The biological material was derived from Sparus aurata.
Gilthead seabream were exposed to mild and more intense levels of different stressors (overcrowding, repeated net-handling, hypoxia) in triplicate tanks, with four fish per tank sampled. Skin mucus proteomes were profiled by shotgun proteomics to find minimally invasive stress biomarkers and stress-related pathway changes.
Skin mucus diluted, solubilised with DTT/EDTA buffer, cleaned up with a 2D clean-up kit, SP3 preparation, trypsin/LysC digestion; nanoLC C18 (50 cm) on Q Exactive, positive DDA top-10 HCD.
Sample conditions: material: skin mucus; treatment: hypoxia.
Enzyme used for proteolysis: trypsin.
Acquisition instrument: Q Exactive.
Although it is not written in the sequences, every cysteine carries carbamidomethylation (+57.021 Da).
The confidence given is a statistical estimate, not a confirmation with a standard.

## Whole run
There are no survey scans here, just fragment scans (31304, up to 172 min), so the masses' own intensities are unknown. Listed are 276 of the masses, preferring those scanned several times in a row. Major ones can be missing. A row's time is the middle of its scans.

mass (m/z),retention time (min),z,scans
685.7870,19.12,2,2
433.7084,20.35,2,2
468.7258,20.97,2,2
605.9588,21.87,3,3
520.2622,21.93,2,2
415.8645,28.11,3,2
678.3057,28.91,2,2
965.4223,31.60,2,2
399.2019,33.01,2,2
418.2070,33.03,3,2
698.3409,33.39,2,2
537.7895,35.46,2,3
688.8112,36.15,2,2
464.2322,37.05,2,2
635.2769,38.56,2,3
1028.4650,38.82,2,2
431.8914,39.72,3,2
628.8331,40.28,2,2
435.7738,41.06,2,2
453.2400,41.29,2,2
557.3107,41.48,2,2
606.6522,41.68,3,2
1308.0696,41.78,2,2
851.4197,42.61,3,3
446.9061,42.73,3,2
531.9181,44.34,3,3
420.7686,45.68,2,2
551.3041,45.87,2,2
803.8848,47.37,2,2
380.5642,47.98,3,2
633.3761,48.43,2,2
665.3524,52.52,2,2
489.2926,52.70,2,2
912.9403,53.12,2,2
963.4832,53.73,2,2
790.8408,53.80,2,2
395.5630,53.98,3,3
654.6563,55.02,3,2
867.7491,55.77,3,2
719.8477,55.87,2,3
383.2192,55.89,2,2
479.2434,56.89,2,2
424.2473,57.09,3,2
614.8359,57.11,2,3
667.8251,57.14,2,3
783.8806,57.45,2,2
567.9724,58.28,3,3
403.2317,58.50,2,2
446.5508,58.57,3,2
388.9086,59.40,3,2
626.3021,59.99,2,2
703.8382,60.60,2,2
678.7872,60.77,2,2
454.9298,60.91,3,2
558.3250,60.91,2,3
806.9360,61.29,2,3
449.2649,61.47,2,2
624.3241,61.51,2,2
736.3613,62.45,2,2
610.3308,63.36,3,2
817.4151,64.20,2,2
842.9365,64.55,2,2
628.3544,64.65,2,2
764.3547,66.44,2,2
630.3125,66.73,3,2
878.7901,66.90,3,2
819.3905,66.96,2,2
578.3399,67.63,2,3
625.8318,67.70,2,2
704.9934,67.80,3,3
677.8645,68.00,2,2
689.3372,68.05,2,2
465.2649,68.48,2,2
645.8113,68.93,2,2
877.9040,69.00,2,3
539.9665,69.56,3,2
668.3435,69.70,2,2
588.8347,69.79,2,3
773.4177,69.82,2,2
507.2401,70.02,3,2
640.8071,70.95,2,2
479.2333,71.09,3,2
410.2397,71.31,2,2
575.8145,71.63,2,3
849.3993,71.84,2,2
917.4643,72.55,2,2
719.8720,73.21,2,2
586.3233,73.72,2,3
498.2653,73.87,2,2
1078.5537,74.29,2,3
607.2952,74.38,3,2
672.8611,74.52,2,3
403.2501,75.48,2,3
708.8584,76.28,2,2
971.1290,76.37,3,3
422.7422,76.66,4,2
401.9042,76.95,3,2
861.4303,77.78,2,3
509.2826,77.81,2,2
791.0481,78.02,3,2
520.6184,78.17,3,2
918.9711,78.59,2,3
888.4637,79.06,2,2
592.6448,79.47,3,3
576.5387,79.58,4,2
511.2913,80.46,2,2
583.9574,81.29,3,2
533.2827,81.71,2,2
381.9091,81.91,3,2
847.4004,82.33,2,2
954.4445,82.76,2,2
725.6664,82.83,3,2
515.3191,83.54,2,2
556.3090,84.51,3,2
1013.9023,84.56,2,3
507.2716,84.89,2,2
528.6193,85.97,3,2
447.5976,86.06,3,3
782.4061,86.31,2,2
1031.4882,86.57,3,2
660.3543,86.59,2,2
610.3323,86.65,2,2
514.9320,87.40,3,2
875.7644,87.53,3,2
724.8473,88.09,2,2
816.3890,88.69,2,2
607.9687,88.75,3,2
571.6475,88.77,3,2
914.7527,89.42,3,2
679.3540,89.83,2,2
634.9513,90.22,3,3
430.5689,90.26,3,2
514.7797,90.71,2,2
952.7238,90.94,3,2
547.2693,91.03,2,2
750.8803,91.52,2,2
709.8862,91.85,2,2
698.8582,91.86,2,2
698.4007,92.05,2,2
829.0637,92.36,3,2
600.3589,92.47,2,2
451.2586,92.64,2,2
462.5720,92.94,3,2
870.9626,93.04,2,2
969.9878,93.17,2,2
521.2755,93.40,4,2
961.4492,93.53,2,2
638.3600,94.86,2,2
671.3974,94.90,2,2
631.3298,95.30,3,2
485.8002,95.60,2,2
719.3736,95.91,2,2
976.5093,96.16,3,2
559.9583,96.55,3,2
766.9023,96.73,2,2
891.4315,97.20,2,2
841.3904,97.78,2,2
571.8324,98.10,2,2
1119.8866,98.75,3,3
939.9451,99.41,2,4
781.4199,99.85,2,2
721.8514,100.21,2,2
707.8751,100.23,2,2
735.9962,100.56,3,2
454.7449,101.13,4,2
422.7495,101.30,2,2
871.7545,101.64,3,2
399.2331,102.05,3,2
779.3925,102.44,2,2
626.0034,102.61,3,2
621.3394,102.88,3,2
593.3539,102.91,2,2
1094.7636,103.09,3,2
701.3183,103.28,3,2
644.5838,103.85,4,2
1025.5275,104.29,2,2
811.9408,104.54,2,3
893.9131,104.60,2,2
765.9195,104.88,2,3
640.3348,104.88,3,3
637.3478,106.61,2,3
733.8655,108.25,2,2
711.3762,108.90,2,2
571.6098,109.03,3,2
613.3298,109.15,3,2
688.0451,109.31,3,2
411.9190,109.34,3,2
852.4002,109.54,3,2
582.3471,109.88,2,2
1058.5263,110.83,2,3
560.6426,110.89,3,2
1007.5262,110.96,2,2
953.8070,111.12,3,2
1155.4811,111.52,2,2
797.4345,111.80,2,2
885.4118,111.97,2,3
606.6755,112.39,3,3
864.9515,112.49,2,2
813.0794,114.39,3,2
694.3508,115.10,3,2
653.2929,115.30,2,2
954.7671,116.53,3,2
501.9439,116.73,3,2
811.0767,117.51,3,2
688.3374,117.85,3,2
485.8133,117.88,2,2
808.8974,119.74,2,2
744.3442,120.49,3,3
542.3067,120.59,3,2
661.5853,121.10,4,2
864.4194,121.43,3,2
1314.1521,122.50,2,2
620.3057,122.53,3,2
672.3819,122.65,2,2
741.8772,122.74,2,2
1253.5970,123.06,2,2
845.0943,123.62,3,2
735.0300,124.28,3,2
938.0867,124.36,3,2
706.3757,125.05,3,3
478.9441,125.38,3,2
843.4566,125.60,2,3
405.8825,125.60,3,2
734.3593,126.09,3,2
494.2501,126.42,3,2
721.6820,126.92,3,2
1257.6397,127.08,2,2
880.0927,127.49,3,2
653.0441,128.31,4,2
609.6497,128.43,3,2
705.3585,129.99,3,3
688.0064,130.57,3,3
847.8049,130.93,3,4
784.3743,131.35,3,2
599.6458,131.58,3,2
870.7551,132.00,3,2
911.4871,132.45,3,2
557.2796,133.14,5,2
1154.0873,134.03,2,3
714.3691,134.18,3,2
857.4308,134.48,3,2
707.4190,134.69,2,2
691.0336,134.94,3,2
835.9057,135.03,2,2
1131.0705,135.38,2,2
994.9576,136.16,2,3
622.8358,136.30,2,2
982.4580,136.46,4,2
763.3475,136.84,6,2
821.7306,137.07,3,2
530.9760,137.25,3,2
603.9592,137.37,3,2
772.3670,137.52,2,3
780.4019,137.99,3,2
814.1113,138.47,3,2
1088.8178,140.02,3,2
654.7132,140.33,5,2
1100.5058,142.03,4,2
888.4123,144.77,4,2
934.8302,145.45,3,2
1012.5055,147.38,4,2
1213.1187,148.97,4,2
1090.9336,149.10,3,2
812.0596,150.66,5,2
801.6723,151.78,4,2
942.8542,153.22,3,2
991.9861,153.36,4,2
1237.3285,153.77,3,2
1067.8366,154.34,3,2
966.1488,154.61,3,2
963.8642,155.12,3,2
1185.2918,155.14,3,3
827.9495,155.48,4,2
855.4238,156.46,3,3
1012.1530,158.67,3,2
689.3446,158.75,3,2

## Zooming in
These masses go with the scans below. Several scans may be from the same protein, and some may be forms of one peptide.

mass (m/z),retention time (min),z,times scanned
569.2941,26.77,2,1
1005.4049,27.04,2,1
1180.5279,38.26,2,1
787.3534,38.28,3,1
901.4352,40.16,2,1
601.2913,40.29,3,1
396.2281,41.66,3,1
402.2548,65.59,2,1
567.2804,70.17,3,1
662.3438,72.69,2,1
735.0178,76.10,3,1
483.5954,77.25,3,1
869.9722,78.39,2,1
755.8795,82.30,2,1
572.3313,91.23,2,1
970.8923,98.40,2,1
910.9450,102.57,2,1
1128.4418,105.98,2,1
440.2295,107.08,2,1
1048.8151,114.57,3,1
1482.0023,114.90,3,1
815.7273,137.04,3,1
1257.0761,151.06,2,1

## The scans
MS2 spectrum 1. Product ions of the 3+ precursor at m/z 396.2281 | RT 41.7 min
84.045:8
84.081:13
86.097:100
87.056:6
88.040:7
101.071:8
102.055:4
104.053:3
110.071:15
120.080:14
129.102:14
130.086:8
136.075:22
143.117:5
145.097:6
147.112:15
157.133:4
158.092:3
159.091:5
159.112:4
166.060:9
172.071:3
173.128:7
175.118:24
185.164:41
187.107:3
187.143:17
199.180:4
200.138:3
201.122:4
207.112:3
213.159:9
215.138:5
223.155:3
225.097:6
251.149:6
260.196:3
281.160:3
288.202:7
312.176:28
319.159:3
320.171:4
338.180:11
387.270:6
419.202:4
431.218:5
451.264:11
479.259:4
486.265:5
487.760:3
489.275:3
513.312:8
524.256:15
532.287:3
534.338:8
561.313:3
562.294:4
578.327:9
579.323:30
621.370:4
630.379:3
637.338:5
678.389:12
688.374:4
Explained peaks:
m/z 175.12: y1 +R
m/z 312.18: y2 +H
m/z 524.26: y4 +PD
m/z 637.34: y5 +L
m/z 431.22: y7(2+) +SH
m/z 487.76: y8(2+) +I
m/z 213.16: b2 +VL
m/z 158.09: y1-NH3
m/z 185.16: a2
m/z 320.17: int(ISH-H2O)
m/z 338.18: int(ISH)
m/z 451.26: int(LISH)
m/z 86.10: imm(L/I)
m/z 88.04: imm(D)
m/z 110.07: imm(H)
Candidates:
- VLISHLPDHR (confidence 99%)

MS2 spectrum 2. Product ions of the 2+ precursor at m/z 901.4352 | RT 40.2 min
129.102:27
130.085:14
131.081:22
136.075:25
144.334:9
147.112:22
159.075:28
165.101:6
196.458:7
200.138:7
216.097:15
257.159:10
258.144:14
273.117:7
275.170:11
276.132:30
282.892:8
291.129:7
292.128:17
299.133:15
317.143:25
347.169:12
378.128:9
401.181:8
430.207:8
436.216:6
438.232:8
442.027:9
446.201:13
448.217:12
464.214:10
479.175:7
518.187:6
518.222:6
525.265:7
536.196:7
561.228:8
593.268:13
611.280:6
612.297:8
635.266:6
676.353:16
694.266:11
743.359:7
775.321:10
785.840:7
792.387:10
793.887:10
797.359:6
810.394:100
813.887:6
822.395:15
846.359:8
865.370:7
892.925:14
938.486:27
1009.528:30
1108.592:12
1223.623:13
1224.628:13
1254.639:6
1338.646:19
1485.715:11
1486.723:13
Explained peaks:
m/z 147.11: y1 +K
m/z 275.17: y2 +Q
m/z 438.23: y3 +Y
m/z 525.27: y4 +S
m/z 612.30: y5 +S
m/z 810.39: y7 +PT
m/z 938.49: y8 +K
m/z 1009.53: y9 +A
m/z 1108.59: y10 +V
m/z 1223.62: y11 +D
m/z 1338.65: y12 +D
m/z 1485.72: y13 +F
m/z 743.36: y13(2+)
m/z 793.89: y14(2+) +T
m/z 822.40: y15(2+) +G
m/z 159.08: b2 +SA
m/z 216.10: b3 +G
m/z 317.14: b4 +T
m/z 464.21: b5 +F
m/z 694.27: b7 +DD
m/z 129.10: y1-H2O
m/z 130.09: y1-NH3
m/z 257.16: y2-H2O
m/z 258.14: y2-NH3
m/z 792.39: y7-H2O
m/z 813.89: y15-NH3(2+)
m/z 299.13: b4-H2O
m/z 446.20: b5-H2O
m/z 561.23: b6-H2O
m/z 775.32: b8-H2O
m/z 846.36: b9-H2O
m/z 131.08: a2
m/z 436.22: a5
m/z 200.14: int(AK)
m/z 292.13: int(YQ)
m/z 378.13: int(FDD)
m/z 479.18: int(TFDD)
m/z 136.08: imm(Y)
m/z 1224.63: y11 iso1
m/z 1486.72: y13 iso1
Candidates:
- SAGTFDDVAKPTSSYQK (confidence 99%)

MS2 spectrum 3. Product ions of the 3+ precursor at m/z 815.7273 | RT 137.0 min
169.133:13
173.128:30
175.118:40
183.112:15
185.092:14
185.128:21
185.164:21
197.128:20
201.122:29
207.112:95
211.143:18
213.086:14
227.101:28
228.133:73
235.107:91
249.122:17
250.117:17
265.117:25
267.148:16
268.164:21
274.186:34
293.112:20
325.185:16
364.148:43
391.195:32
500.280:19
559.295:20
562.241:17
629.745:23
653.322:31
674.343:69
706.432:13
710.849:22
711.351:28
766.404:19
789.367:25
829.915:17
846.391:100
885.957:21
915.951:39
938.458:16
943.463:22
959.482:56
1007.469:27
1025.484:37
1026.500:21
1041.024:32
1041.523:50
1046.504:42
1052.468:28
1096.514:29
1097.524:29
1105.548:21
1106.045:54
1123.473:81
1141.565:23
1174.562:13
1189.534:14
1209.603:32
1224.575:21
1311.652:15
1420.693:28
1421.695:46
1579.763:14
Explained peaks:
m/z 1123.47: y9
m/z 562.24: y9(2+)
m/z 1420.69: y12 +LAI
m/z 710.85: y12(2+)
m/z 653.32: b6
m/z 766.40: b7 +I
m/z 938.46: b9 +GD
m/z 1025.48: b10 +S
m/z 1209.60: b12 +LA
m/z 1007.47: b10-H2O
m/z 711.35: y12(2+) iso1
m/z 1421.70: y12 iso1
Candidates:
- HSTVLDIGDSLAIPDEFTEEEK (confidence 90%)

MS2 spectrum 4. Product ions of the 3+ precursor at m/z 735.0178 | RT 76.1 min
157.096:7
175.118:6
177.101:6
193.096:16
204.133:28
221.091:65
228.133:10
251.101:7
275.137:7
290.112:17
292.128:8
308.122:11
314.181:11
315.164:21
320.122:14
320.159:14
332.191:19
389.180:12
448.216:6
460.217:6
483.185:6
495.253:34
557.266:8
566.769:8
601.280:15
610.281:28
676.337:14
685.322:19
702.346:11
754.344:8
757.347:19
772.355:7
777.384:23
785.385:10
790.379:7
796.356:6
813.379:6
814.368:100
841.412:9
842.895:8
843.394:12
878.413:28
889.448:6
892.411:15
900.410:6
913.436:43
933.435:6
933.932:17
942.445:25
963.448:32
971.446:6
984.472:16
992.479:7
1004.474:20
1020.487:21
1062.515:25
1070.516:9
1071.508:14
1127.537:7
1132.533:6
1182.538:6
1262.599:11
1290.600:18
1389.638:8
Explained peaks:
m/z 204.13: y2 +GK
m/z 332.19: y3 +Q
m/z 495.25: y4 +Y
m/z 610.28: y5 +D
m/z 757.35: y6 +F
m/z 814.37: y7 +G
m/z 913.44: y8 +V
m/z 984.47: y9 +A
m/z 1071.51: y10 +S
m/z 785.39: y14(2+)
m/z 842.90: y15(2+) +D
m/z 878.41: y16(2+) +A
m/z 942.45: y17(2+) +Q
m/z 1020.49: y19(2+) +GV
m/z 221.09: b2 +YG
m/z 320.16: b3 +V
m/z 448.22: b4 +Q
m/z 790.38: b7 +ADR
m/z 889.45: b8 +V
m/z 1004.47: b9 +D
m/z 1132.53: b10 +Q
m/z 566.77: b10(2+)
m/z 1290.60: b12 +SA
m/z 314.18: y3-H2O
m/z 315.16: y3-NH3
m/z 796.36: y7-H2O
m/z 1182.54: y11-NH3
m/z 933.44: y17-H2O(2+)
m/z 933.93: y17-NH3(2+)
m/z 601.28: b11-H2O(2+)
m/z 193.10: a2
m/z 1262.60: a12
m/z 157.10: int(GV)
m/z 228.13: int(VQ)
m/z 292.13: int(YQ)
m/z 320.12: int(GFD)
m/z 483.19: int(GFDY)
m/z 843.39: y15(2+) iso1
Candidates:
- YGVQADRVDQSAVGFDYQGK (confidence 99%)

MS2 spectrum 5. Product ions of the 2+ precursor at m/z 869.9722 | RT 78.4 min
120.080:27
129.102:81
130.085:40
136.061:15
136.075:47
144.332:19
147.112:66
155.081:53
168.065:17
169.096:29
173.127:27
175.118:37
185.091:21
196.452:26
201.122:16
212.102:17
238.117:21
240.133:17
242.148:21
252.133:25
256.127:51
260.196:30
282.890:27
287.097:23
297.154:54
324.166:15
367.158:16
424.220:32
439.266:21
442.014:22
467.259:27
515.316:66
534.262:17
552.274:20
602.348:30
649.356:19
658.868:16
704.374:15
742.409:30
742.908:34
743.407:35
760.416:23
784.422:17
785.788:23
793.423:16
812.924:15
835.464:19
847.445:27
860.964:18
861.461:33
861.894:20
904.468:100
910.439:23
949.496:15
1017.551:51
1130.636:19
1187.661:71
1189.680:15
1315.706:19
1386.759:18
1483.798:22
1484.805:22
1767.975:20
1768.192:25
Explained peaks:
m/z 147.11: y1 +K
m/z 260.20: y2 +I
m/z 515.32: y5 +PSA
m/z 602.35: y6 +S
m/z 760.42: y8 +SA
m/z 847.45: y9 +S
m/z 904.47: y10 +G
m/z 1017.55: y11 +L
m/z 1130.64: y12 +L
m/z 1187.66: y13 +G
m/z 1315.71: y14 +Q
m/z 1386.76: y15 +A
m/z 1483.80: y16 +P
m/z 742.41: y16(2+)
m/z 155.08: b2 +PG
m/z 256.13: b3 +T
m/z 424.22: b5 +PA
m/z 552.27: b6 +Q
m/z 835.46: b9 +GLL
m/z 129.10: y1-H2O
m/z 130.09: y1-NH3
m/z 649.36: y14-H2O(2+)
m/z 784.42: y17-NH3(2+)
m/z 812.92: y18-NH3(2+)
m/z 238.12: b3-H2O
m/z 534.26: b6-H2O
m/z 704.37: b8-H2O
m/z 860.96: precursor-H2O(2+)
m/z 861.46: precursor-NH3(2+)
m/z 169.10: int(PA)
m/z 185.09: int(SP)
m/z 297.15: int(PAQ)
m/z 467.26: int(PAQGL)
m/z 742.91: y16(2+) iso1
m/z 743.41: y16(2+) iso2
m/z 1484.81: y16 iso1
Candidates:
- PGTPAQGLLGSSASPSAIK (confidence 99%)

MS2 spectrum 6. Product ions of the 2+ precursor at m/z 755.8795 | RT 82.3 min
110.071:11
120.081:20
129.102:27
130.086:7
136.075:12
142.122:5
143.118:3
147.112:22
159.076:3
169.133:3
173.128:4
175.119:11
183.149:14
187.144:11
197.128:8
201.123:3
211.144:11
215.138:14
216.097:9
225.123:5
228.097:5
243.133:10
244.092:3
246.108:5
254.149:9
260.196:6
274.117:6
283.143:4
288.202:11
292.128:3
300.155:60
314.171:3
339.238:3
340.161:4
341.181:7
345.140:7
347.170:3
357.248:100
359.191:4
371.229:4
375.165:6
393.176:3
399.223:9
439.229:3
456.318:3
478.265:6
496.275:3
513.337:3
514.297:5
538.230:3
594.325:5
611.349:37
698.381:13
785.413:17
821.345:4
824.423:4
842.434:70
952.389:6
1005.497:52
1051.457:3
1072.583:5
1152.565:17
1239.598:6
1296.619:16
Explained peaks:
m/z 175.12: y1 +R
m/z 288.20: y2 +L
m/z 514.30: y4 +PE
m/z 611.35: y5 +P
m/z 698.38: y6 +S
m/z 785.41: y7 +S
m/z 842.43: y8 +G
m/z 1005.50: y9 +Y
m/z 1152.57: y10 +F
m/z 1239.60: y11 +S
m/z 1296.62: y12 +G
m/z 215.14: b2 +LT
m/z 359.19: b4 +GS
m/z 594.33: y5-NH3
m/z 824.42: y8-H2O
m/z 197.13: b2-H2O
m/z 254.15: b3-H2O
m/z 341.18: b4-H2O
m/z 187.14: a2
m/z 159.08: int(TG)
m/z 225.12: int(EL-H2O)
m/z 228.10: int(TGS-H2O)
m/z 243.13: int(EL)
m/z 246.11: int(TGS)
m/z 274.12: int(GSF-H2O)
m/z 292.13: int(GSF)
m/z 393.18: int(TGSF)
m/z 120.08: imm(F)
m/z 136.08: imm(Y)
Candidates:
- LTGSFYGSSPPELR (confidence 99%)

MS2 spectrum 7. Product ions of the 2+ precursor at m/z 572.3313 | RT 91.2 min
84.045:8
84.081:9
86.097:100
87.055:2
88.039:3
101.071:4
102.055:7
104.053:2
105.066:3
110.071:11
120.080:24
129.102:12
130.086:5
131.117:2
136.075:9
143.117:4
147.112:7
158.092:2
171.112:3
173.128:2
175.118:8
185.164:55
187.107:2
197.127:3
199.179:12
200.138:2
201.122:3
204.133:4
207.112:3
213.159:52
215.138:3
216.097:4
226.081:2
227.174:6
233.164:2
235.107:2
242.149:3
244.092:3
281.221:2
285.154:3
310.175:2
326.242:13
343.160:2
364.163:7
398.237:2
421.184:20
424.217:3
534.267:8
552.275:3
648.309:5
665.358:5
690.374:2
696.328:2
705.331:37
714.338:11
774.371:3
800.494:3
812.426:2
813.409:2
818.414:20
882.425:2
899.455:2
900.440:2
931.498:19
Explained peaks:
m/z 147.11: y1 +K
m/z 204.13: y2 +G
m/z 364.16: y3 +C
m/z 421.18: y4 +G
m/z 534.27: y5 +I
m/z 648.31: y6 +N
m/z 705.33: y7 +G
m/z 818.41: y8 +L
m/z 931.50: y9 +L
m/z 213.16: b2 +LV
m/z 326.24: b3 +L
m/z 129.10: y1-H2O
m/z 130.09: y1-NH3
m/z 187.11: y2-NH3
m/z 185.16: a2
m/z 143.12: int(LG-CO)
m/z 171.11: int(LG)
m/z 199.18: int(LL-CO)
m/z 227.17: int(LL)
m/z 285.15: int(LGN)
m/z 398.24: int(LLGN)
m/z 84.08: imm(K-NH3)
m/z 86.10: imm(L/I)
m/z 87.06: imm(N)
Candidates:
- LVLLGNIGCGK (confidence 99%)

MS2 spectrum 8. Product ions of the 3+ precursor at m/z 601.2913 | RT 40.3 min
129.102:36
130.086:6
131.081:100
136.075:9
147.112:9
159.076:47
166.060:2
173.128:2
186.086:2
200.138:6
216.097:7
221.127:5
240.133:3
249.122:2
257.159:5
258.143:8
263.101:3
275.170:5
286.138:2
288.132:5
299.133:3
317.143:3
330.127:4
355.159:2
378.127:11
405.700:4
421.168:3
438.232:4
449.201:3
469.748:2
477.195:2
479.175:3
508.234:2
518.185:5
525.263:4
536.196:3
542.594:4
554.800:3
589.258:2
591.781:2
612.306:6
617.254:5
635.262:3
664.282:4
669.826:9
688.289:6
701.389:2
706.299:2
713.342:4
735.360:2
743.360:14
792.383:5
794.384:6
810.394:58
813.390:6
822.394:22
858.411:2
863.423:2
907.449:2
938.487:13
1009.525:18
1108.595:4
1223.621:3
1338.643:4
The same neutral mass as scan 2, in a different charge state and at about the same time. Shared peaks include that scan's y7, y8, y9, y10, y11, y12, y13(2+) and y15(2+).
Explained peaks:
m/z 147.11: y1 +K
m/z 275.17: y2 +Q
m/z 438.23: y3 +Y
m/z 525.26: y4 +S
m/z 713.34: y6 +TS
m/z 810.39: y7 +P
m/z 405.70: y7(2+)
m/z 938.49: y8 +K
m/z 469.75: y8(2+)
m/z 1009.53: y9 +A
m/z 1108.60: y10 +V
m/z 554.80: y10(2+)
m/z 1223.62: y11 +D
m/z 1338.64: y12 +D
m/z 669.83: y12(2+)
m/z 743.36: y13(2+) +F
m/z 822.39: y15(2+) +GT
m/z 159.08: b2 +SA
m/z 216.10: b3 +G
m/z 317.14: b4 +T
m/z 129.10: y1-H2O
m/z 130.09: y1-NH3
m/z 257.16: y2-H2O
m/z 258.14: y2-NH3
m/z 508.23: y4-NH3
m/z 792.38: y7-H2O
m/z 813.39: y15-H2O(2+)
m/z 299.13: b4-H2O
m/z 131.08: a2
m/z 200.14: int(AK)
m/z 221.13: int(TF-CO)
m/z 249.12: int(TF)
m/z 263.10: int(FD)
m/z 286.14: int(DVA)
m/z 330.13: int(DDV)
m/z 378.13: int(FDD)
m/z 421.17: int(GTFD)
m/z 477.20: int(FDDV)
m/z 479.18: int(TFDD)
m/z 136.08: imm(Y)
Candidates:
- SAGTFDDVAKPTSSYQK (confidence 99%)

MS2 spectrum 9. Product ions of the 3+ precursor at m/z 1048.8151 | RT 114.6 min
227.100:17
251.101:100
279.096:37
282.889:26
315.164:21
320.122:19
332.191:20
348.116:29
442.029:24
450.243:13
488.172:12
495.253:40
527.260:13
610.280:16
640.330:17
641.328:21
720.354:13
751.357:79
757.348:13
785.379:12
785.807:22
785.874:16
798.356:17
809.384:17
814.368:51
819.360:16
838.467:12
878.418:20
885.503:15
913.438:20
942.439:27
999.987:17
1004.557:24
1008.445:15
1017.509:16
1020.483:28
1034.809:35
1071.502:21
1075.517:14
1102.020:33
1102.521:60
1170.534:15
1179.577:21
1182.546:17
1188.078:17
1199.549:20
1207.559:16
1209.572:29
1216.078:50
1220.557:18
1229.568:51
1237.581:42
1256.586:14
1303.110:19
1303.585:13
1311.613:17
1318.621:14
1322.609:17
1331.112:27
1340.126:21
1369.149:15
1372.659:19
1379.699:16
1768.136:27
Compared with scan 4, the neutral mass is about 941.39 Da heavier. Recurring here: scan 4's y4, y5, y6, y7, y8, y10, y14(2+) and y16(2+).
Explained peaks:
m/z 332.19: y3 +QGK
m/z 495.25: y4 +Y
m/z 610.28: y5 +D
m/z 757.35: y6 +F
m/z 814.37: y7 +G
m/z 913.44: y8 +V
m/z 1071.50: y10 +SA
m/z 785.38: y14(2+)
m/z 878.42: y16(2+) +AD
m/z 1102.52: y20(2+)
m/z 1237.58: y23(2+) +GGR
m/z 279.10: b2 +DY
m/z 315.16: y3-NH3
m/z 1182.55: y11-NH3
m/z 1331.11: y25-NH3(2+)
m/z 348.12: b3-H2O
m/z 251.10: a2
m/z 320.12: int(GFD)
Candidates:
- DYSTGFGGRYGVQ[Deamidated]ADRVDQSAVGFDYQGK (confidence 70%)
- DYSTGFGGRYGVQADRVDQSAVGFDYQGK at M+1 (confidence 10%)
- DYSTGFGGRYGVQADRVDQ[Deamidated]SAVGFDYQGK (confidence 10%)
The extra dalton could be deamidation or an isotope peak.

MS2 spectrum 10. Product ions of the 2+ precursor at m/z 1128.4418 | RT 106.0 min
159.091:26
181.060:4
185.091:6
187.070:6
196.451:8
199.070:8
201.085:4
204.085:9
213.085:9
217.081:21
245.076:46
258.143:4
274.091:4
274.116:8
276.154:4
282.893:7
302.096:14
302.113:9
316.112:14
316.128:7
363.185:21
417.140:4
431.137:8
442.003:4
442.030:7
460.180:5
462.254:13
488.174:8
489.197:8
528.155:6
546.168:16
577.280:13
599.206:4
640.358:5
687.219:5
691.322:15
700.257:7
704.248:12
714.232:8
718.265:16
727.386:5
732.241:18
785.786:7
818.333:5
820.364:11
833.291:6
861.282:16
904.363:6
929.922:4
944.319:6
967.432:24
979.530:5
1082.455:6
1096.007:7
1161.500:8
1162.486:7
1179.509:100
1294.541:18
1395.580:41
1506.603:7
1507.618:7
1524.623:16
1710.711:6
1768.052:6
Explained peaks:
m/z 276.15: y2 +EK
m/z 363.19: y3 +S
m/z 462.25: y4 +V
m/z 577.28: y5 +D
m/z 691.32: y6 +N
m/z 820.36: y7 +E
m/z 967.43: y8 +F
m/z 1082.46: y9 +D
m/z 1179.51: y10 +P
m/z 1294.54: y11 +D
m/z 1395.58: y12 +T
m/z 1524.62: y13 +E
m/z 1710.71: y14 +W
m/z 245.08: b2 +DE
m/z 316.11: b3 +A
m/z 431.14: b4 +D
m/z 546.17: b5 +D
m/z 732.24: b6 +W
m/z 861.28: b7 +E
m/z 258.14: y2-H2O
m/z 1161.50: y10-H2O
m/z 1162.49: y10-NH3
m/z 1506.60: y13-H2O
m/z 904.36: y15-H2O(2+)
m/z 528.16: b5-H2O
m/z 714.23: b6-H2O
m/z 944.32: b8-H2O
m/z 217.08: a2
m/z 704.25: a6
m/z 833.29: a7
m/z 185.09: int(DP-CO)
m/z 187.07: int(AD)
m/z 201.09: int(EA)
m/z 213.09: int(DP)
m/z 274.12: int(DW-CO)
m/z 302.10: int(ADD)
m/z 302.11: int(DW)
m/z 316.13: int(WE)
m/z 417.14: int(DDW)
m/z 488.17: int(ADDW)
m/z 489.20: int(PDFE)
m/z 718.27: int(PDFEND)
m/z 159.09: imm(W)
m/z 1507.62: y13-H2O iso1
Candidates:
- DEADDWETDPDFENDVSEK (confidence 99%)

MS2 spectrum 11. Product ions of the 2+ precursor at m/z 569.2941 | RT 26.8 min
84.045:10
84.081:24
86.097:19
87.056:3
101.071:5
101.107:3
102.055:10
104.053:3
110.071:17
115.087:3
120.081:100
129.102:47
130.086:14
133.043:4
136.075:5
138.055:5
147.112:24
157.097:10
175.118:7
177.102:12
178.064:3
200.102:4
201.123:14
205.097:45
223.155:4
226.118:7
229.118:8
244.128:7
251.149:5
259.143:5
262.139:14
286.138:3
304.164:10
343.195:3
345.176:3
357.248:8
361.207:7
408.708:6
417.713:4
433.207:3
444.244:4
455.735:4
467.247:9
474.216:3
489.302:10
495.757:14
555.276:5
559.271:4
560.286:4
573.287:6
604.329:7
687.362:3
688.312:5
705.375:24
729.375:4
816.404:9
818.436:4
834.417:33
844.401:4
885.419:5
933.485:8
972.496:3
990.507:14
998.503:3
Explained peaks:
m/z 147.11: y1 +K
m/z 262.14: y2 +D
m/z 361.21: y3 +V
m/z 489.30: y4 +K
m/z 604.33: y5 +D
m/z 705.38: y6 +T
m/z 834.42: y7 +E
m/z 417.71: y7(2+)
m/z 933.49: y8 +V
m/z 467.25: y8(2+)
m/z 990.51: y9 +G
m/z 495.76: y9(2+)
m/z 205.10: b2 +FG
m/z 304.16: b3 +V
m/z 433.21: b4 +E
m/z 129.10: y1-H2O
m/z 130.09: y1-NH3
m/z 244.13: y2-H2O
m/z 343.20: y3-H2O
m/z 687.36: y6-H2O
m/z 816.40: y7-H2O
m/z 408.71: y7-H2O(2+)
m/z 972.50: y9-H2O
m/z 177.10: a2
m/z 560.29: precursor-H2O(2+)
m/z 157.10: int(GV)
m/z 201.12: int(VE-CO)
m/z 229.12: int(VE)
m/z 286.14: int(GVE)
m/z 345.18: int(TDK)
m/z 444.24: int(TDKV)
m/z 474.22: int(ETDK)
m/z 84.05: imm(E-H2O)
m/z 84.08: imm(K-NH3)
m/z 101.11: imm(K)
m/z 102.06: imm(E)
m/z 120.08: imm(F)
Candidates:
- FGVETDKVDK (confidence 99%)

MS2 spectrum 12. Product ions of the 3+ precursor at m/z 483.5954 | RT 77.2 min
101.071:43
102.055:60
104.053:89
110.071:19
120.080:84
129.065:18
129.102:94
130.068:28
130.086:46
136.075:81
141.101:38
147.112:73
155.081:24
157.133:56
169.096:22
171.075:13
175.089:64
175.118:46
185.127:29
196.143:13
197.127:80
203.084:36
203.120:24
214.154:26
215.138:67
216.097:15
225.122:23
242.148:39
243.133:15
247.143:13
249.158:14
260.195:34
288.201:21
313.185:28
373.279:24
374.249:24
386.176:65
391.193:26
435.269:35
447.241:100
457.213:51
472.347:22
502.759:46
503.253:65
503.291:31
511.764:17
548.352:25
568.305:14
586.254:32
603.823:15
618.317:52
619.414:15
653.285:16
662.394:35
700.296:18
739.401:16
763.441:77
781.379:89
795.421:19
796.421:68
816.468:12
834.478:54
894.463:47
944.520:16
Explained peaks:
m/z 147.11: y1 +K
m/z 374.25: y3 +AR
m/z 503.29: y4 +E
m/z 618.32: y5 +D
m/z 781.38: y6 +Y
m/z 391.19: y6(2+)
m/z 894.46: y7 +I
m/z 511.76: y8(2+) +Q
m/z 568.31: y9(2+) +L
m/z 603.82: y10(2+) +A
m/z 243.13: b2 +EL
m/z 129.10: y1-H2O
m/z 130.09: y1-NH3
m/z 502.76: y8-H2O(2+)
m/z 503.25: y8-NH3(2+)
m/z 225.12: b2-H2O
m/z 102.06: a1
m/z 215.14: a2
m/z 313.19: int(ALQ)
m/z 101.07: imm(Q)
m/z 136.08: imm(Y)
Candidates:
- ELALQIYDEARK (confidence 99%)

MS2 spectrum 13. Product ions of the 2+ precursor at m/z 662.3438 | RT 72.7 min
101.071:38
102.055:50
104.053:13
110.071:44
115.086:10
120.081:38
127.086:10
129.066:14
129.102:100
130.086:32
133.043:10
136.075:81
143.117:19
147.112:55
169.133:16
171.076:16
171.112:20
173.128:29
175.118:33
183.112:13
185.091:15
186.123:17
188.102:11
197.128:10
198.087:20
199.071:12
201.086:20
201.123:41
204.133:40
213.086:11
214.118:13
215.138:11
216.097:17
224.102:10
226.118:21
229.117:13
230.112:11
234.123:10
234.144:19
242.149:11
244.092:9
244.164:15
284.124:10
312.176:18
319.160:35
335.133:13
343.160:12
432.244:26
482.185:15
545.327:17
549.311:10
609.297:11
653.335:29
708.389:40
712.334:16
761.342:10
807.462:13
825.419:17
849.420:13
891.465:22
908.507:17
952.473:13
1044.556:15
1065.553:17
Explained peaks:
m/z 147.11: y1 +K
m/z 204.13: y2 +G
m/z 319.16: y3 +D
m/z 432.24: y4 +L
m/z 545.33: y5 +L
m/z 708.39: y6 +Y
m/z 807.46: y7 +V
m/z 908.51: y8 +T
m/z 216.10: b2 +QS
m/z 129.10: y1-H2O
m/z 130.09: y1-NH3
m/z 186.12: y2-H2O
m/z 198.09: b2-H2O
m/z 199.07: b2-NH3
m/z 761.34: b7-H2O
m/z 101.07: a1
m/z 188.10: a2
m/z 653.34: precursor-H2O(2+)
m/z 102.06: imm(E)
m/z 136.08: imm(Y)
Candidates:
- QSAETVYLLDGK (confidence 99%)

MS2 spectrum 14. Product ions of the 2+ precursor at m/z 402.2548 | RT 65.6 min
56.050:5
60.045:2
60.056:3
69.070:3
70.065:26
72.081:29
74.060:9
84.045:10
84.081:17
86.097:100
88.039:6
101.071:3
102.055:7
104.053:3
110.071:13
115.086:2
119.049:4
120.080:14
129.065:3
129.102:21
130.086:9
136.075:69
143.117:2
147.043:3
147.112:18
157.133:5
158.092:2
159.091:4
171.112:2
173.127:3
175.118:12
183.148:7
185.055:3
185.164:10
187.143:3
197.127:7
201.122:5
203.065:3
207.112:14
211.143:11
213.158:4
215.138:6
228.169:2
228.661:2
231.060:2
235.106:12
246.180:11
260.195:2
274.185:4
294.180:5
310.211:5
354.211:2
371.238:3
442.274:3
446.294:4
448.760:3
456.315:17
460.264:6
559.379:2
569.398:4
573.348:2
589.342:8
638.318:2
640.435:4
Explained peaks:
m/z 147.11: y1 +K
m/z 246.18: y2 +V
m/z 456.32: y4 +PI
m/z 228.66: y4(2+)
m/z 569.40: y5 +I
m/z 640.44: y6 +A
m/z 235.11: b2 +YA
m/z 129.10: y1-H2O
m/z 130.09: y1-NH3
m/z 228.17: y2-H2O
m/z 207.11: a2
m/z 183.15: int(IP-CO)
m/z 185.16: int(IV-CO)
m/z 211.14: int(IP)
m/z 213.16: int(IV)
m/z 310.21: int(PIV)
m/z 70.07: imm(P)
m/z 72.08: imm(V)
m/z 84.08: imm(K-NH3)
m/z 86.10: imm(L/I)
m/z 136.08: imm(Y)
Candidates:
- YAIPIVK (confidence 99%)

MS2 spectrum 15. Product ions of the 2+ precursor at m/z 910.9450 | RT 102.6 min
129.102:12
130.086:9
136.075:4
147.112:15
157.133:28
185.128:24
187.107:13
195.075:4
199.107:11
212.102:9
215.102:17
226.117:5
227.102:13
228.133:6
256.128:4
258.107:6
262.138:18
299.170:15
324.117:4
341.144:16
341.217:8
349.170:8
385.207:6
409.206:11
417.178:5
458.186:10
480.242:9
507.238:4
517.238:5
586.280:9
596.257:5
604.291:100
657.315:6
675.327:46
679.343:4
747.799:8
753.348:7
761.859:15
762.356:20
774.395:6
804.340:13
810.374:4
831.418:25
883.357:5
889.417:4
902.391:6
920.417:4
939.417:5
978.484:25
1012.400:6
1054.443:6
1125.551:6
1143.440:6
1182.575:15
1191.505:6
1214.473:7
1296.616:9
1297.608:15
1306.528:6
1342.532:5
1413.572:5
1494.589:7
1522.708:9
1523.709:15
Explained peaks:
m/z 147.11: y1 +K
m/z 262.14: y2 +D
m/z 349.17: y3 +S
m/z 507.24: y5 +GT
m/z 604.29: y6 +P
m/z 675.33: y7 +A
m/z 774.40: y8 +V
m/z 831.42: y9 +G
m/z 978.48: y10 +F
m/z 1125.55: y11 +F
m/z 1182.58: y12 +G
m/z 1296.62: y13 +N
m/z 1522.71: y15 +PE
m/z 761.86: y15(2+)
m/z 185.13: b2 +AI
m/z 299.17: b3 +N
m/z 129.10: y1-H2O
m/z 130.09: y1-NH3
m/z 586.28: y6-H2O
m/z 657.32: y7-H2O
m/z 753.35: y15-NH3(2+)
m/z 810.37: y16-NH3(2+)
m/z 1297.61: b13-NH3
m/z 157.13: a2
m/z 199.11: int(PE-CO)
m/z 212.10: int(NP)
m/z 226.12: int(APG)
m/z 227.10: int(PE)
m/z 228.13: int(IN)
m/z 256.13: int(PGT)
m/z 341.14: int(NPE)
m/z 458.19: int(PGTSD)
m/z 762.36: y15(2+) iso1
m/z 1523.71: y15 iso1
Candidates:
- AINPENGFFGVAPGTSDK (confidence 99%)

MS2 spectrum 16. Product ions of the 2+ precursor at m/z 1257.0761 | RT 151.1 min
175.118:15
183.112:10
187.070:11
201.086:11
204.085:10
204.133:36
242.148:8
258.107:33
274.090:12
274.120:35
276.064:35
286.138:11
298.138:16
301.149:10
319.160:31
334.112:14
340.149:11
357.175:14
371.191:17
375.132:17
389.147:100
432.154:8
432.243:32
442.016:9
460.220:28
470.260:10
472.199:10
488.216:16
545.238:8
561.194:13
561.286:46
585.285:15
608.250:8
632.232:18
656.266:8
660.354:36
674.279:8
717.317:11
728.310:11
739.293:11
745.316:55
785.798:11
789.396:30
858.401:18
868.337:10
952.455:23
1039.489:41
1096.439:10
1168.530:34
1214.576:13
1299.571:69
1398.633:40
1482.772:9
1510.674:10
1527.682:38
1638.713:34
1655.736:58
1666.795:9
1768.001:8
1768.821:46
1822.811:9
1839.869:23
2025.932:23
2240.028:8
Explained peaks:
m/z 204.13: y2 +GK
m/z 319.16: y3 +D
m/z 432.24: y4 +L
m/z 561.29: y5 +E
m/z 660.35: y6 +V
m/z 789.40: y7 +E
m/z 952.46: y8 +Y
m/z 1039.49: y9 +S
m/z 1168.53: y10 +E
m/z 1299.57: y11 +M
m/z 1398.63: y12 +V
m/z 1527.68: y13 +E
m/z 1655.74: y14 +Q
m/z 1768.82: y15 +I
m/z 1839.87: y16 +A
m/z 2025.93: y18 +GE
m/z 2240.03: y20 +DV
m/z 274.12: b2 +LC
m/z 389.15: b3 +D
m/z 488.22: b4 +V
m/z 545.24: b5 +G
m/z 674.28: b6 +E
m/z 745.32: b7 +A
m/z 858.40: b8 +I
m/z 1214.58: b11 +QEV
m/z 301.15: y3-H2O
m/z 1638.71: y14-NH3
m/z 656.27: b6-H2O
m/z 460.22: a4
m/z 717.32: a7
m/z 187.07: int(GE)
m/z 201.09: int(EA)
m/z 242.15: int(IQ)
m/z 258.11: int(QE)
m/z 276.06: int(CD)
m/z 286.14: int(VGE)
m/z 357.18: int(QEV)
m/z 371.19: int(IQE)
m/z 375.13: int(CDV)
m/z 432.15: int(CDVG)
m/z 470.26: int(IQEV)
Candidates:
- LCDVGEAIQEVMESYEVELDGK (confidence 99%)

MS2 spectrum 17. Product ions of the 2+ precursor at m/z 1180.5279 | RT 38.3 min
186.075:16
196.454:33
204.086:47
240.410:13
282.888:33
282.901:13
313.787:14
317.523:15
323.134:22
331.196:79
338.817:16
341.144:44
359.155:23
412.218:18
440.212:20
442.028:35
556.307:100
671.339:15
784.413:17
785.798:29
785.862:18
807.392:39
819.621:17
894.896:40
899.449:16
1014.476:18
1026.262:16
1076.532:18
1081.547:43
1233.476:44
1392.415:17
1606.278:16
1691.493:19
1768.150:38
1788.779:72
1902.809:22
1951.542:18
Explained peaks:
m/z 331.20: y3 +PSK
m/z 556.31: y5 +PQ
m/z 671.34: y6 +D
m/z 784.41: y7 +L
m/z 899.45: y8 +D
m/z 1014.48: y9 +D
m/z 1788.78: y18
m/z 894.90: y18(2+)
m/z 1902.81: y19 +N
m/z 359.16: b3 +ETQ
m/z 341.14: b3-H2O
m/z 440.21: b4-H2O
Candidates:
- ETQVNPSSGGSTSNDDLDPQPSK (confidence 90%)

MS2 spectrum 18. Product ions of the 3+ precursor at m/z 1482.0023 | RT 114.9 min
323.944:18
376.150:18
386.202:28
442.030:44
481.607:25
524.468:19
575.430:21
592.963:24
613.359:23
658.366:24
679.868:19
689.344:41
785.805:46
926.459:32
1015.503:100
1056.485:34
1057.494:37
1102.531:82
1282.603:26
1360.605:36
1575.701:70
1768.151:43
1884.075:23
Explained peaks: none made
Candidates: no confident match

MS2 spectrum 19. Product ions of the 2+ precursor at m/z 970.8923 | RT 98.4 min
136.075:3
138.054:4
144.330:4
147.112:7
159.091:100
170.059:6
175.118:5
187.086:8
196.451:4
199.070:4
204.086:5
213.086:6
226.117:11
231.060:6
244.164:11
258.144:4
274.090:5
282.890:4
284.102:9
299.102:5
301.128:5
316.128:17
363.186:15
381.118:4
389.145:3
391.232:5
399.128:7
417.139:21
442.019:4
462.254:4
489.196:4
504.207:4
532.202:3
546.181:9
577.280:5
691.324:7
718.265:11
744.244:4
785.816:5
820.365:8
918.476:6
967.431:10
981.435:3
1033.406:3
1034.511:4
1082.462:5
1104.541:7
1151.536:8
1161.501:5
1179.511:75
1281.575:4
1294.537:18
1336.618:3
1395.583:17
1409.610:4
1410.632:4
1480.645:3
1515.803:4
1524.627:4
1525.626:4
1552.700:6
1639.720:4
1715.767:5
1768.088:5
Compared with scan 10, this peptide measures about 315.10 Da lighter. Recurring here: that scan's y6, y7, y8, y9, y10, y11, y12 and y13. Moved by the same mass: that scan's b6 to 417.14 (b3 here), b7 to 546.18 (b4 here).
Explained peaks:
m/z 147.11: y1 +K
m/z 363.19: y3 +SE
m/z 462.25: y4 +V
m/z 577.28: y5 +D
m/z 691.32: y6 +N
m/z 820.37: y7 +E
m/z 967.43: y8 +F
m/z 1082.46: y9 +D
m/z 1179.51: y10 +P
m/z 1294.54: y11 +D
m/z 1395.58: y12 +T
m/z 1524.63: y13 +E
m/z 231.06: b2 +DD
m/z 417.14: b3 +W
m/z 546.18: b4 +E
m/z 258.14: y2-H2O
m/z 1161.50: y10-H2O
m/z 399.13: b3-H2O
m/z 744.24: b6-H2O
m/z 389.15: a3
m/z 213.09: int(DP)
m/z 316.13: int(WE)
m/z 489.20: int(PDFE)
m/z 532.20: int(DWET)
m/z 718.27: int(PDFEND)
m/z 159.09: imm(W)
m/z 1525.63: y13 iso1
Candidates:
- DDWETDPDFENDVSEK (confidence 99%)

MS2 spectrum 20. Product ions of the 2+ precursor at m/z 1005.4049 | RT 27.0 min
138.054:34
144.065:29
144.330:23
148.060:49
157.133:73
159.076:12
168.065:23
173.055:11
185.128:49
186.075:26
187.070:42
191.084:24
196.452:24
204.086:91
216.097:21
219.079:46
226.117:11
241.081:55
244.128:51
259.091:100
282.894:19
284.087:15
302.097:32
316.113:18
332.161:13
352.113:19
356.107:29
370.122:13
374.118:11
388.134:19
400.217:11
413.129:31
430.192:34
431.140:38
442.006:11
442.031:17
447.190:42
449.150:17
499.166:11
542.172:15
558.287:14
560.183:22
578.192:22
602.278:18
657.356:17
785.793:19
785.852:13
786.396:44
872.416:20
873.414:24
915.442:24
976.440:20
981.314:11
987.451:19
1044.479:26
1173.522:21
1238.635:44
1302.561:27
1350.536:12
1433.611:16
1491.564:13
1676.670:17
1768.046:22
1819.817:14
Explained peaks:
m/z 259.09: b2 +EE
m/z 374.12: b3 +D
m/z 431.14: b4 +G
m/z 560.18: b5 +E
m/z 1433.61: y14-NH3
m/z 241.08: b2-H2O
m/z 356.11: b3-H2O
m/z 413.13: b4-H2O
m/z 542.17: b5-H2O
Candidates:
- EEDGEEDGDDGEN[Deamidated]SAGKKK (confidence 45%)

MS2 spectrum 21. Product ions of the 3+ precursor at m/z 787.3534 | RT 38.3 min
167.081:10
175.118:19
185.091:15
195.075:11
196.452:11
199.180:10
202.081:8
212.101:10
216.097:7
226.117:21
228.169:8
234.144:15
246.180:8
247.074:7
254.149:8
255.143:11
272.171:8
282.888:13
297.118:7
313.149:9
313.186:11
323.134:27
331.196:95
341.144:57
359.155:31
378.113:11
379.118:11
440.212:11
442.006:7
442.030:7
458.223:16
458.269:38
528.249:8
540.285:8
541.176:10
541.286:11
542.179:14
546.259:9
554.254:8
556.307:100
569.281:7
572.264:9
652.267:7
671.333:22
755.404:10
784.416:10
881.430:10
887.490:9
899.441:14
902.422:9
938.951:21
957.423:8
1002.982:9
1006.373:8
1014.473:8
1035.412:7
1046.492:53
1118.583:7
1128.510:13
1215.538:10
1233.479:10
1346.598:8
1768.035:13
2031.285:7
The same neutral mass as scan 17, at another charge and at about the same time. Recurring here: that scan's b3, y3, y5, y6, y7, y8 and y9.
Explained peaks:
m/z 234.14: y2 +SK
m/z 331.20: y3 +P
m/z 556.31: y5 +PQ
m/z 671.33: y6 +D
m/z 784.42: y7 +L
m/z 899.44: y8 +D
m/z 1014.47: y9 +D
m/z 1128.51: y10 +N
m/z 1215.54: y11 +S
m/z 359.16: b3 +ETQ
m/z 458.22: b4 +V
m/z 572.26: b5 +N
m/z 957.42: b10
m/z 313.19: y3-H2O
m/z 881.43: y8-H2O
m/z 341.14: b3-H2O
m/z 440.21: b4-H2O
m/z 554.25: b5-H2O
m/z 167.08: int(PS-H2O)
m/z 185.09: int(PS)
m/z 202.08: int(SN)
m/z 212.10: int(NP)
m/z 226.12: int(PQ)
m/z 313.15: int(QPS)
Candidates:
- ETQVNPSSGGSTSNDDLDPQPSK (confidence 99%)

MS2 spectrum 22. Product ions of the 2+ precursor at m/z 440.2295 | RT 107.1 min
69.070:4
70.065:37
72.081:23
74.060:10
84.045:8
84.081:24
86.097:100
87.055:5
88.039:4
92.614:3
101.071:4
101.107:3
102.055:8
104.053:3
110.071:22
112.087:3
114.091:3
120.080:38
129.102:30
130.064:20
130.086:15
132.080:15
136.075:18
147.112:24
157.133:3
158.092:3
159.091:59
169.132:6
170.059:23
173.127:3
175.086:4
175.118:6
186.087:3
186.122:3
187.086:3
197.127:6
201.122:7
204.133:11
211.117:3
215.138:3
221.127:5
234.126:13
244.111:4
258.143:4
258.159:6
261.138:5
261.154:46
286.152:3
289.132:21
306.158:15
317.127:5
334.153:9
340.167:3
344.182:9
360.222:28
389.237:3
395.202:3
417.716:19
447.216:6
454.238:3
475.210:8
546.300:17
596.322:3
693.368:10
Explained peaks:
m/z 147.11: y1 +K
m/z 204.13: y2 +G
m/z 261.15: y3 +G
m/z 360.22: y4 +V
m/z 546.30: y5 +W
m/z 693.37: y6 +F
m/z 334.15: b2 +WF
m/z 129.10: y1-H2O
m/z 130.09: y1-NH3
m/z 186.12: y2-H2O
m/z 306.16: a2
m/z 72.08: imm(V)
m/z 84.08: imm(K-NH3)
m/z 101.11: imm(K)
m/z 120.08: imm(F)
m/z 159.09: imm(W)
Candidates:
- WFWVGGK (confidence 99%)

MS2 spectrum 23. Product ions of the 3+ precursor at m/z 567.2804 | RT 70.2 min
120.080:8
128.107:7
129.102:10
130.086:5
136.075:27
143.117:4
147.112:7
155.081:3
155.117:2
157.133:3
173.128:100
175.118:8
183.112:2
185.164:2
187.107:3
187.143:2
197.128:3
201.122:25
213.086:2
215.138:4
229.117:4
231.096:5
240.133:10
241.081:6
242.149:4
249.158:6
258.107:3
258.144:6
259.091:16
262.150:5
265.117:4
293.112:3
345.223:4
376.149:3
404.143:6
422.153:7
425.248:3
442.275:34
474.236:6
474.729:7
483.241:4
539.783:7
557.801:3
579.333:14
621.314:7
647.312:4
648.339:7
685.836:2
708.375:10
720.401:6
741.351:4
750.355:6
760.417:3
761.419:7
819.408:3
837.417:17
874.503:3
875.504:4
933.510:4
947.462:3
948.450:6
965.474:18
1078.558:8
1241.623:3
Explained peaks:
m/z 175.12: y1 +R
m/z 345.22: y3 +GL
m/z 442.28: y4 +P
m/z 579.33: y5 +H
m/z 708.38: y6 +E
m/z 837.42: y7 +E
m/z 965.47: y8 +Q
m/z 483.24: y8(2+)
m/z 1078.56: y9 +L
m/z 539.78: y9(2+)
m/z 1241.62: y10 +Y
m/z 621.31: y10(2+)
m/z 685.84: y11(2+) +E
m/z 750.36: y12(2+) +E
m/z 201.12: b2 +TV
m/z 425.25: y4-NH3
m/z 819.41: y7-H2O
m/z 947.46: y8-H2O
m/z 948.45: y8-NH3
m/z 474.24: y8-H2O(2+)
m/z 474.73: y8-NH3(2+)
m/z 741.35: y12-H2O(2+)
m/z 183.11: b2-H2O
m/z 173.13: a2
m/z 155.08: int(PG)
m/z 229.12: int(VE)
m/z 231.10: int(EE-CO)
m/z 241.08: int(EE-H2O)
m/z 242.15: int(LQ)
m/z 258.11: int(QE)
m/z 259.09: int(EE)
m/z 265.12: int(EY-CO)
m/z 293.11: int(EY)
m/z 404.14: int(EEY-H2O)
m/z 422.15: int(EEY)
m/z 136.08: imm(Y)
Candidates:
- TVEEYLQEEHPGLR (confidence 99%)

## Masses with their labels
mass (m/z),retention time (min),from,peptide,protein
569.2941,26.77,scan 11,FGVETDKVDK,CTTN
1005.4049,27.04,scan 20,EEDGEEDGDDGEN[Deamidated]SAGKKK (only a guess),"METAP2, if the peptide is right"
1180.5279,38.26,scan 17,ETQVNPSSGGSTSNDDLDPQPSK,PRCC
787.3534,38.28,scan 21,ETQVNPSSGGSTSNDDLDPQPSK,PRCC
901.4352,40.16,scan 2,SAGTFDDVAKPTSSYQK,CTTN
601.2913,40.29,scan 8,SAGTFDDVAKPTSSYQK,CTTN
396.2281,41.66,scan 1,VLISHLPDHR,phosphoenolpyruvate carboxykinase (GTP) (A0A671VLK4)
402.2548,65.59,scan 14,YAIPIVK,RNA helicase (A0A671UZI2)
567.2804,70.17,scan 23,TVEEYLQEEHPGLR,Uncharacterized LOC115588455 (A0A671TVD5)
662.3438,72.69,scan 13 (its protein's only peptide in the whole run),QSAETVYLLDGK,MTMR10 (rests on one peptide)
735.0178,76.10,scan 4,YGVQADRVDQSAVGFDYQGK,CTTN
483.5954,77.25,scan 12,ELALQIYDEARK,RNA helicase (A0A671UZI2)
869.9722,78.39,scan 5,PGTPAQGLLGSSASPSAIK,PRCC
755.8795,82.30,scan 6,LTGSFYGSSPPELR,Uncharacterized LOC115588455 (A0A671TVD5)
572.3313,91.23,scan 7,LVLLGNIGCGK,Uncharacterized LOC115588455 (A0A671TVD5)
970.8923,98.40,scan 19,DDWETDPDFENDVSEK,CTTN
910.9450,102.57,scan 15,AINPENGFFGVAPGTSDK,phosphoenolpyruvate carboxykinase (GTP) (A0A671VLK4)
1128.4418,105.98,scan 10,DEADDWETDPDFENDVSEK,CTTN
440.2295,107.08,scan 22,WFWVGGK,Uncharacterized LOC115588455 (A0A671TVD5)
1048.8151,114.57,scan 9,DYSTGFGGRYGVQ[Deamidated]ADRVDQSAVGFDYQGK (uncertain),CTTN
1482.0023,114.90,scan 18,unlabelled,-
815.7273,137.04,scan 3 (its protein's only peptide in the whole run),HSTVLDIGDSLAIPDEFTEEEK,slc25a24 (rests on one peptide)
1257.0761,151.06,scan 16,LCDVGEAIQEVMESYEVELDGK,METAP2

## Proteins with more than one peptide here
- Scans 1 and 15: 2 peptides of phosphoenolpyruvate carboxykinase (GTP) (LOC115570473, A0A671VLK4). These scans cover residues 230-239 and 338-355 of its 627 residues.
- Scans 2, 4, 8, 9, 10, 11 and 19: 6 peptides of Cortactin (CTTN, A0A671XRS5). These scans cover residues 28-46, 164-192, 210-219 and 331-347 of its 528 residues.
- Scans 5, 17 and 21: 2 peptides of Proline rich mitotic checkpoint control factor (PRCC, A0A671VWI3). These scans cover residues 54-76 and 160-178 of its 412 residues.
- Scans 6, 7, 22 and 23: 4 peptides of Uncharacterized LOC115588455 (LOC115588455, A0A671TVD5). These scans cover residues 5-29, 71-77 and 146-159 of its 977 residues.
- Scans 12 and 14: 2 peptides of RNA helicase (LOC115577141, A0A671UZI2). These scans cover residues 270-276 and 342-353 of its 739 residues.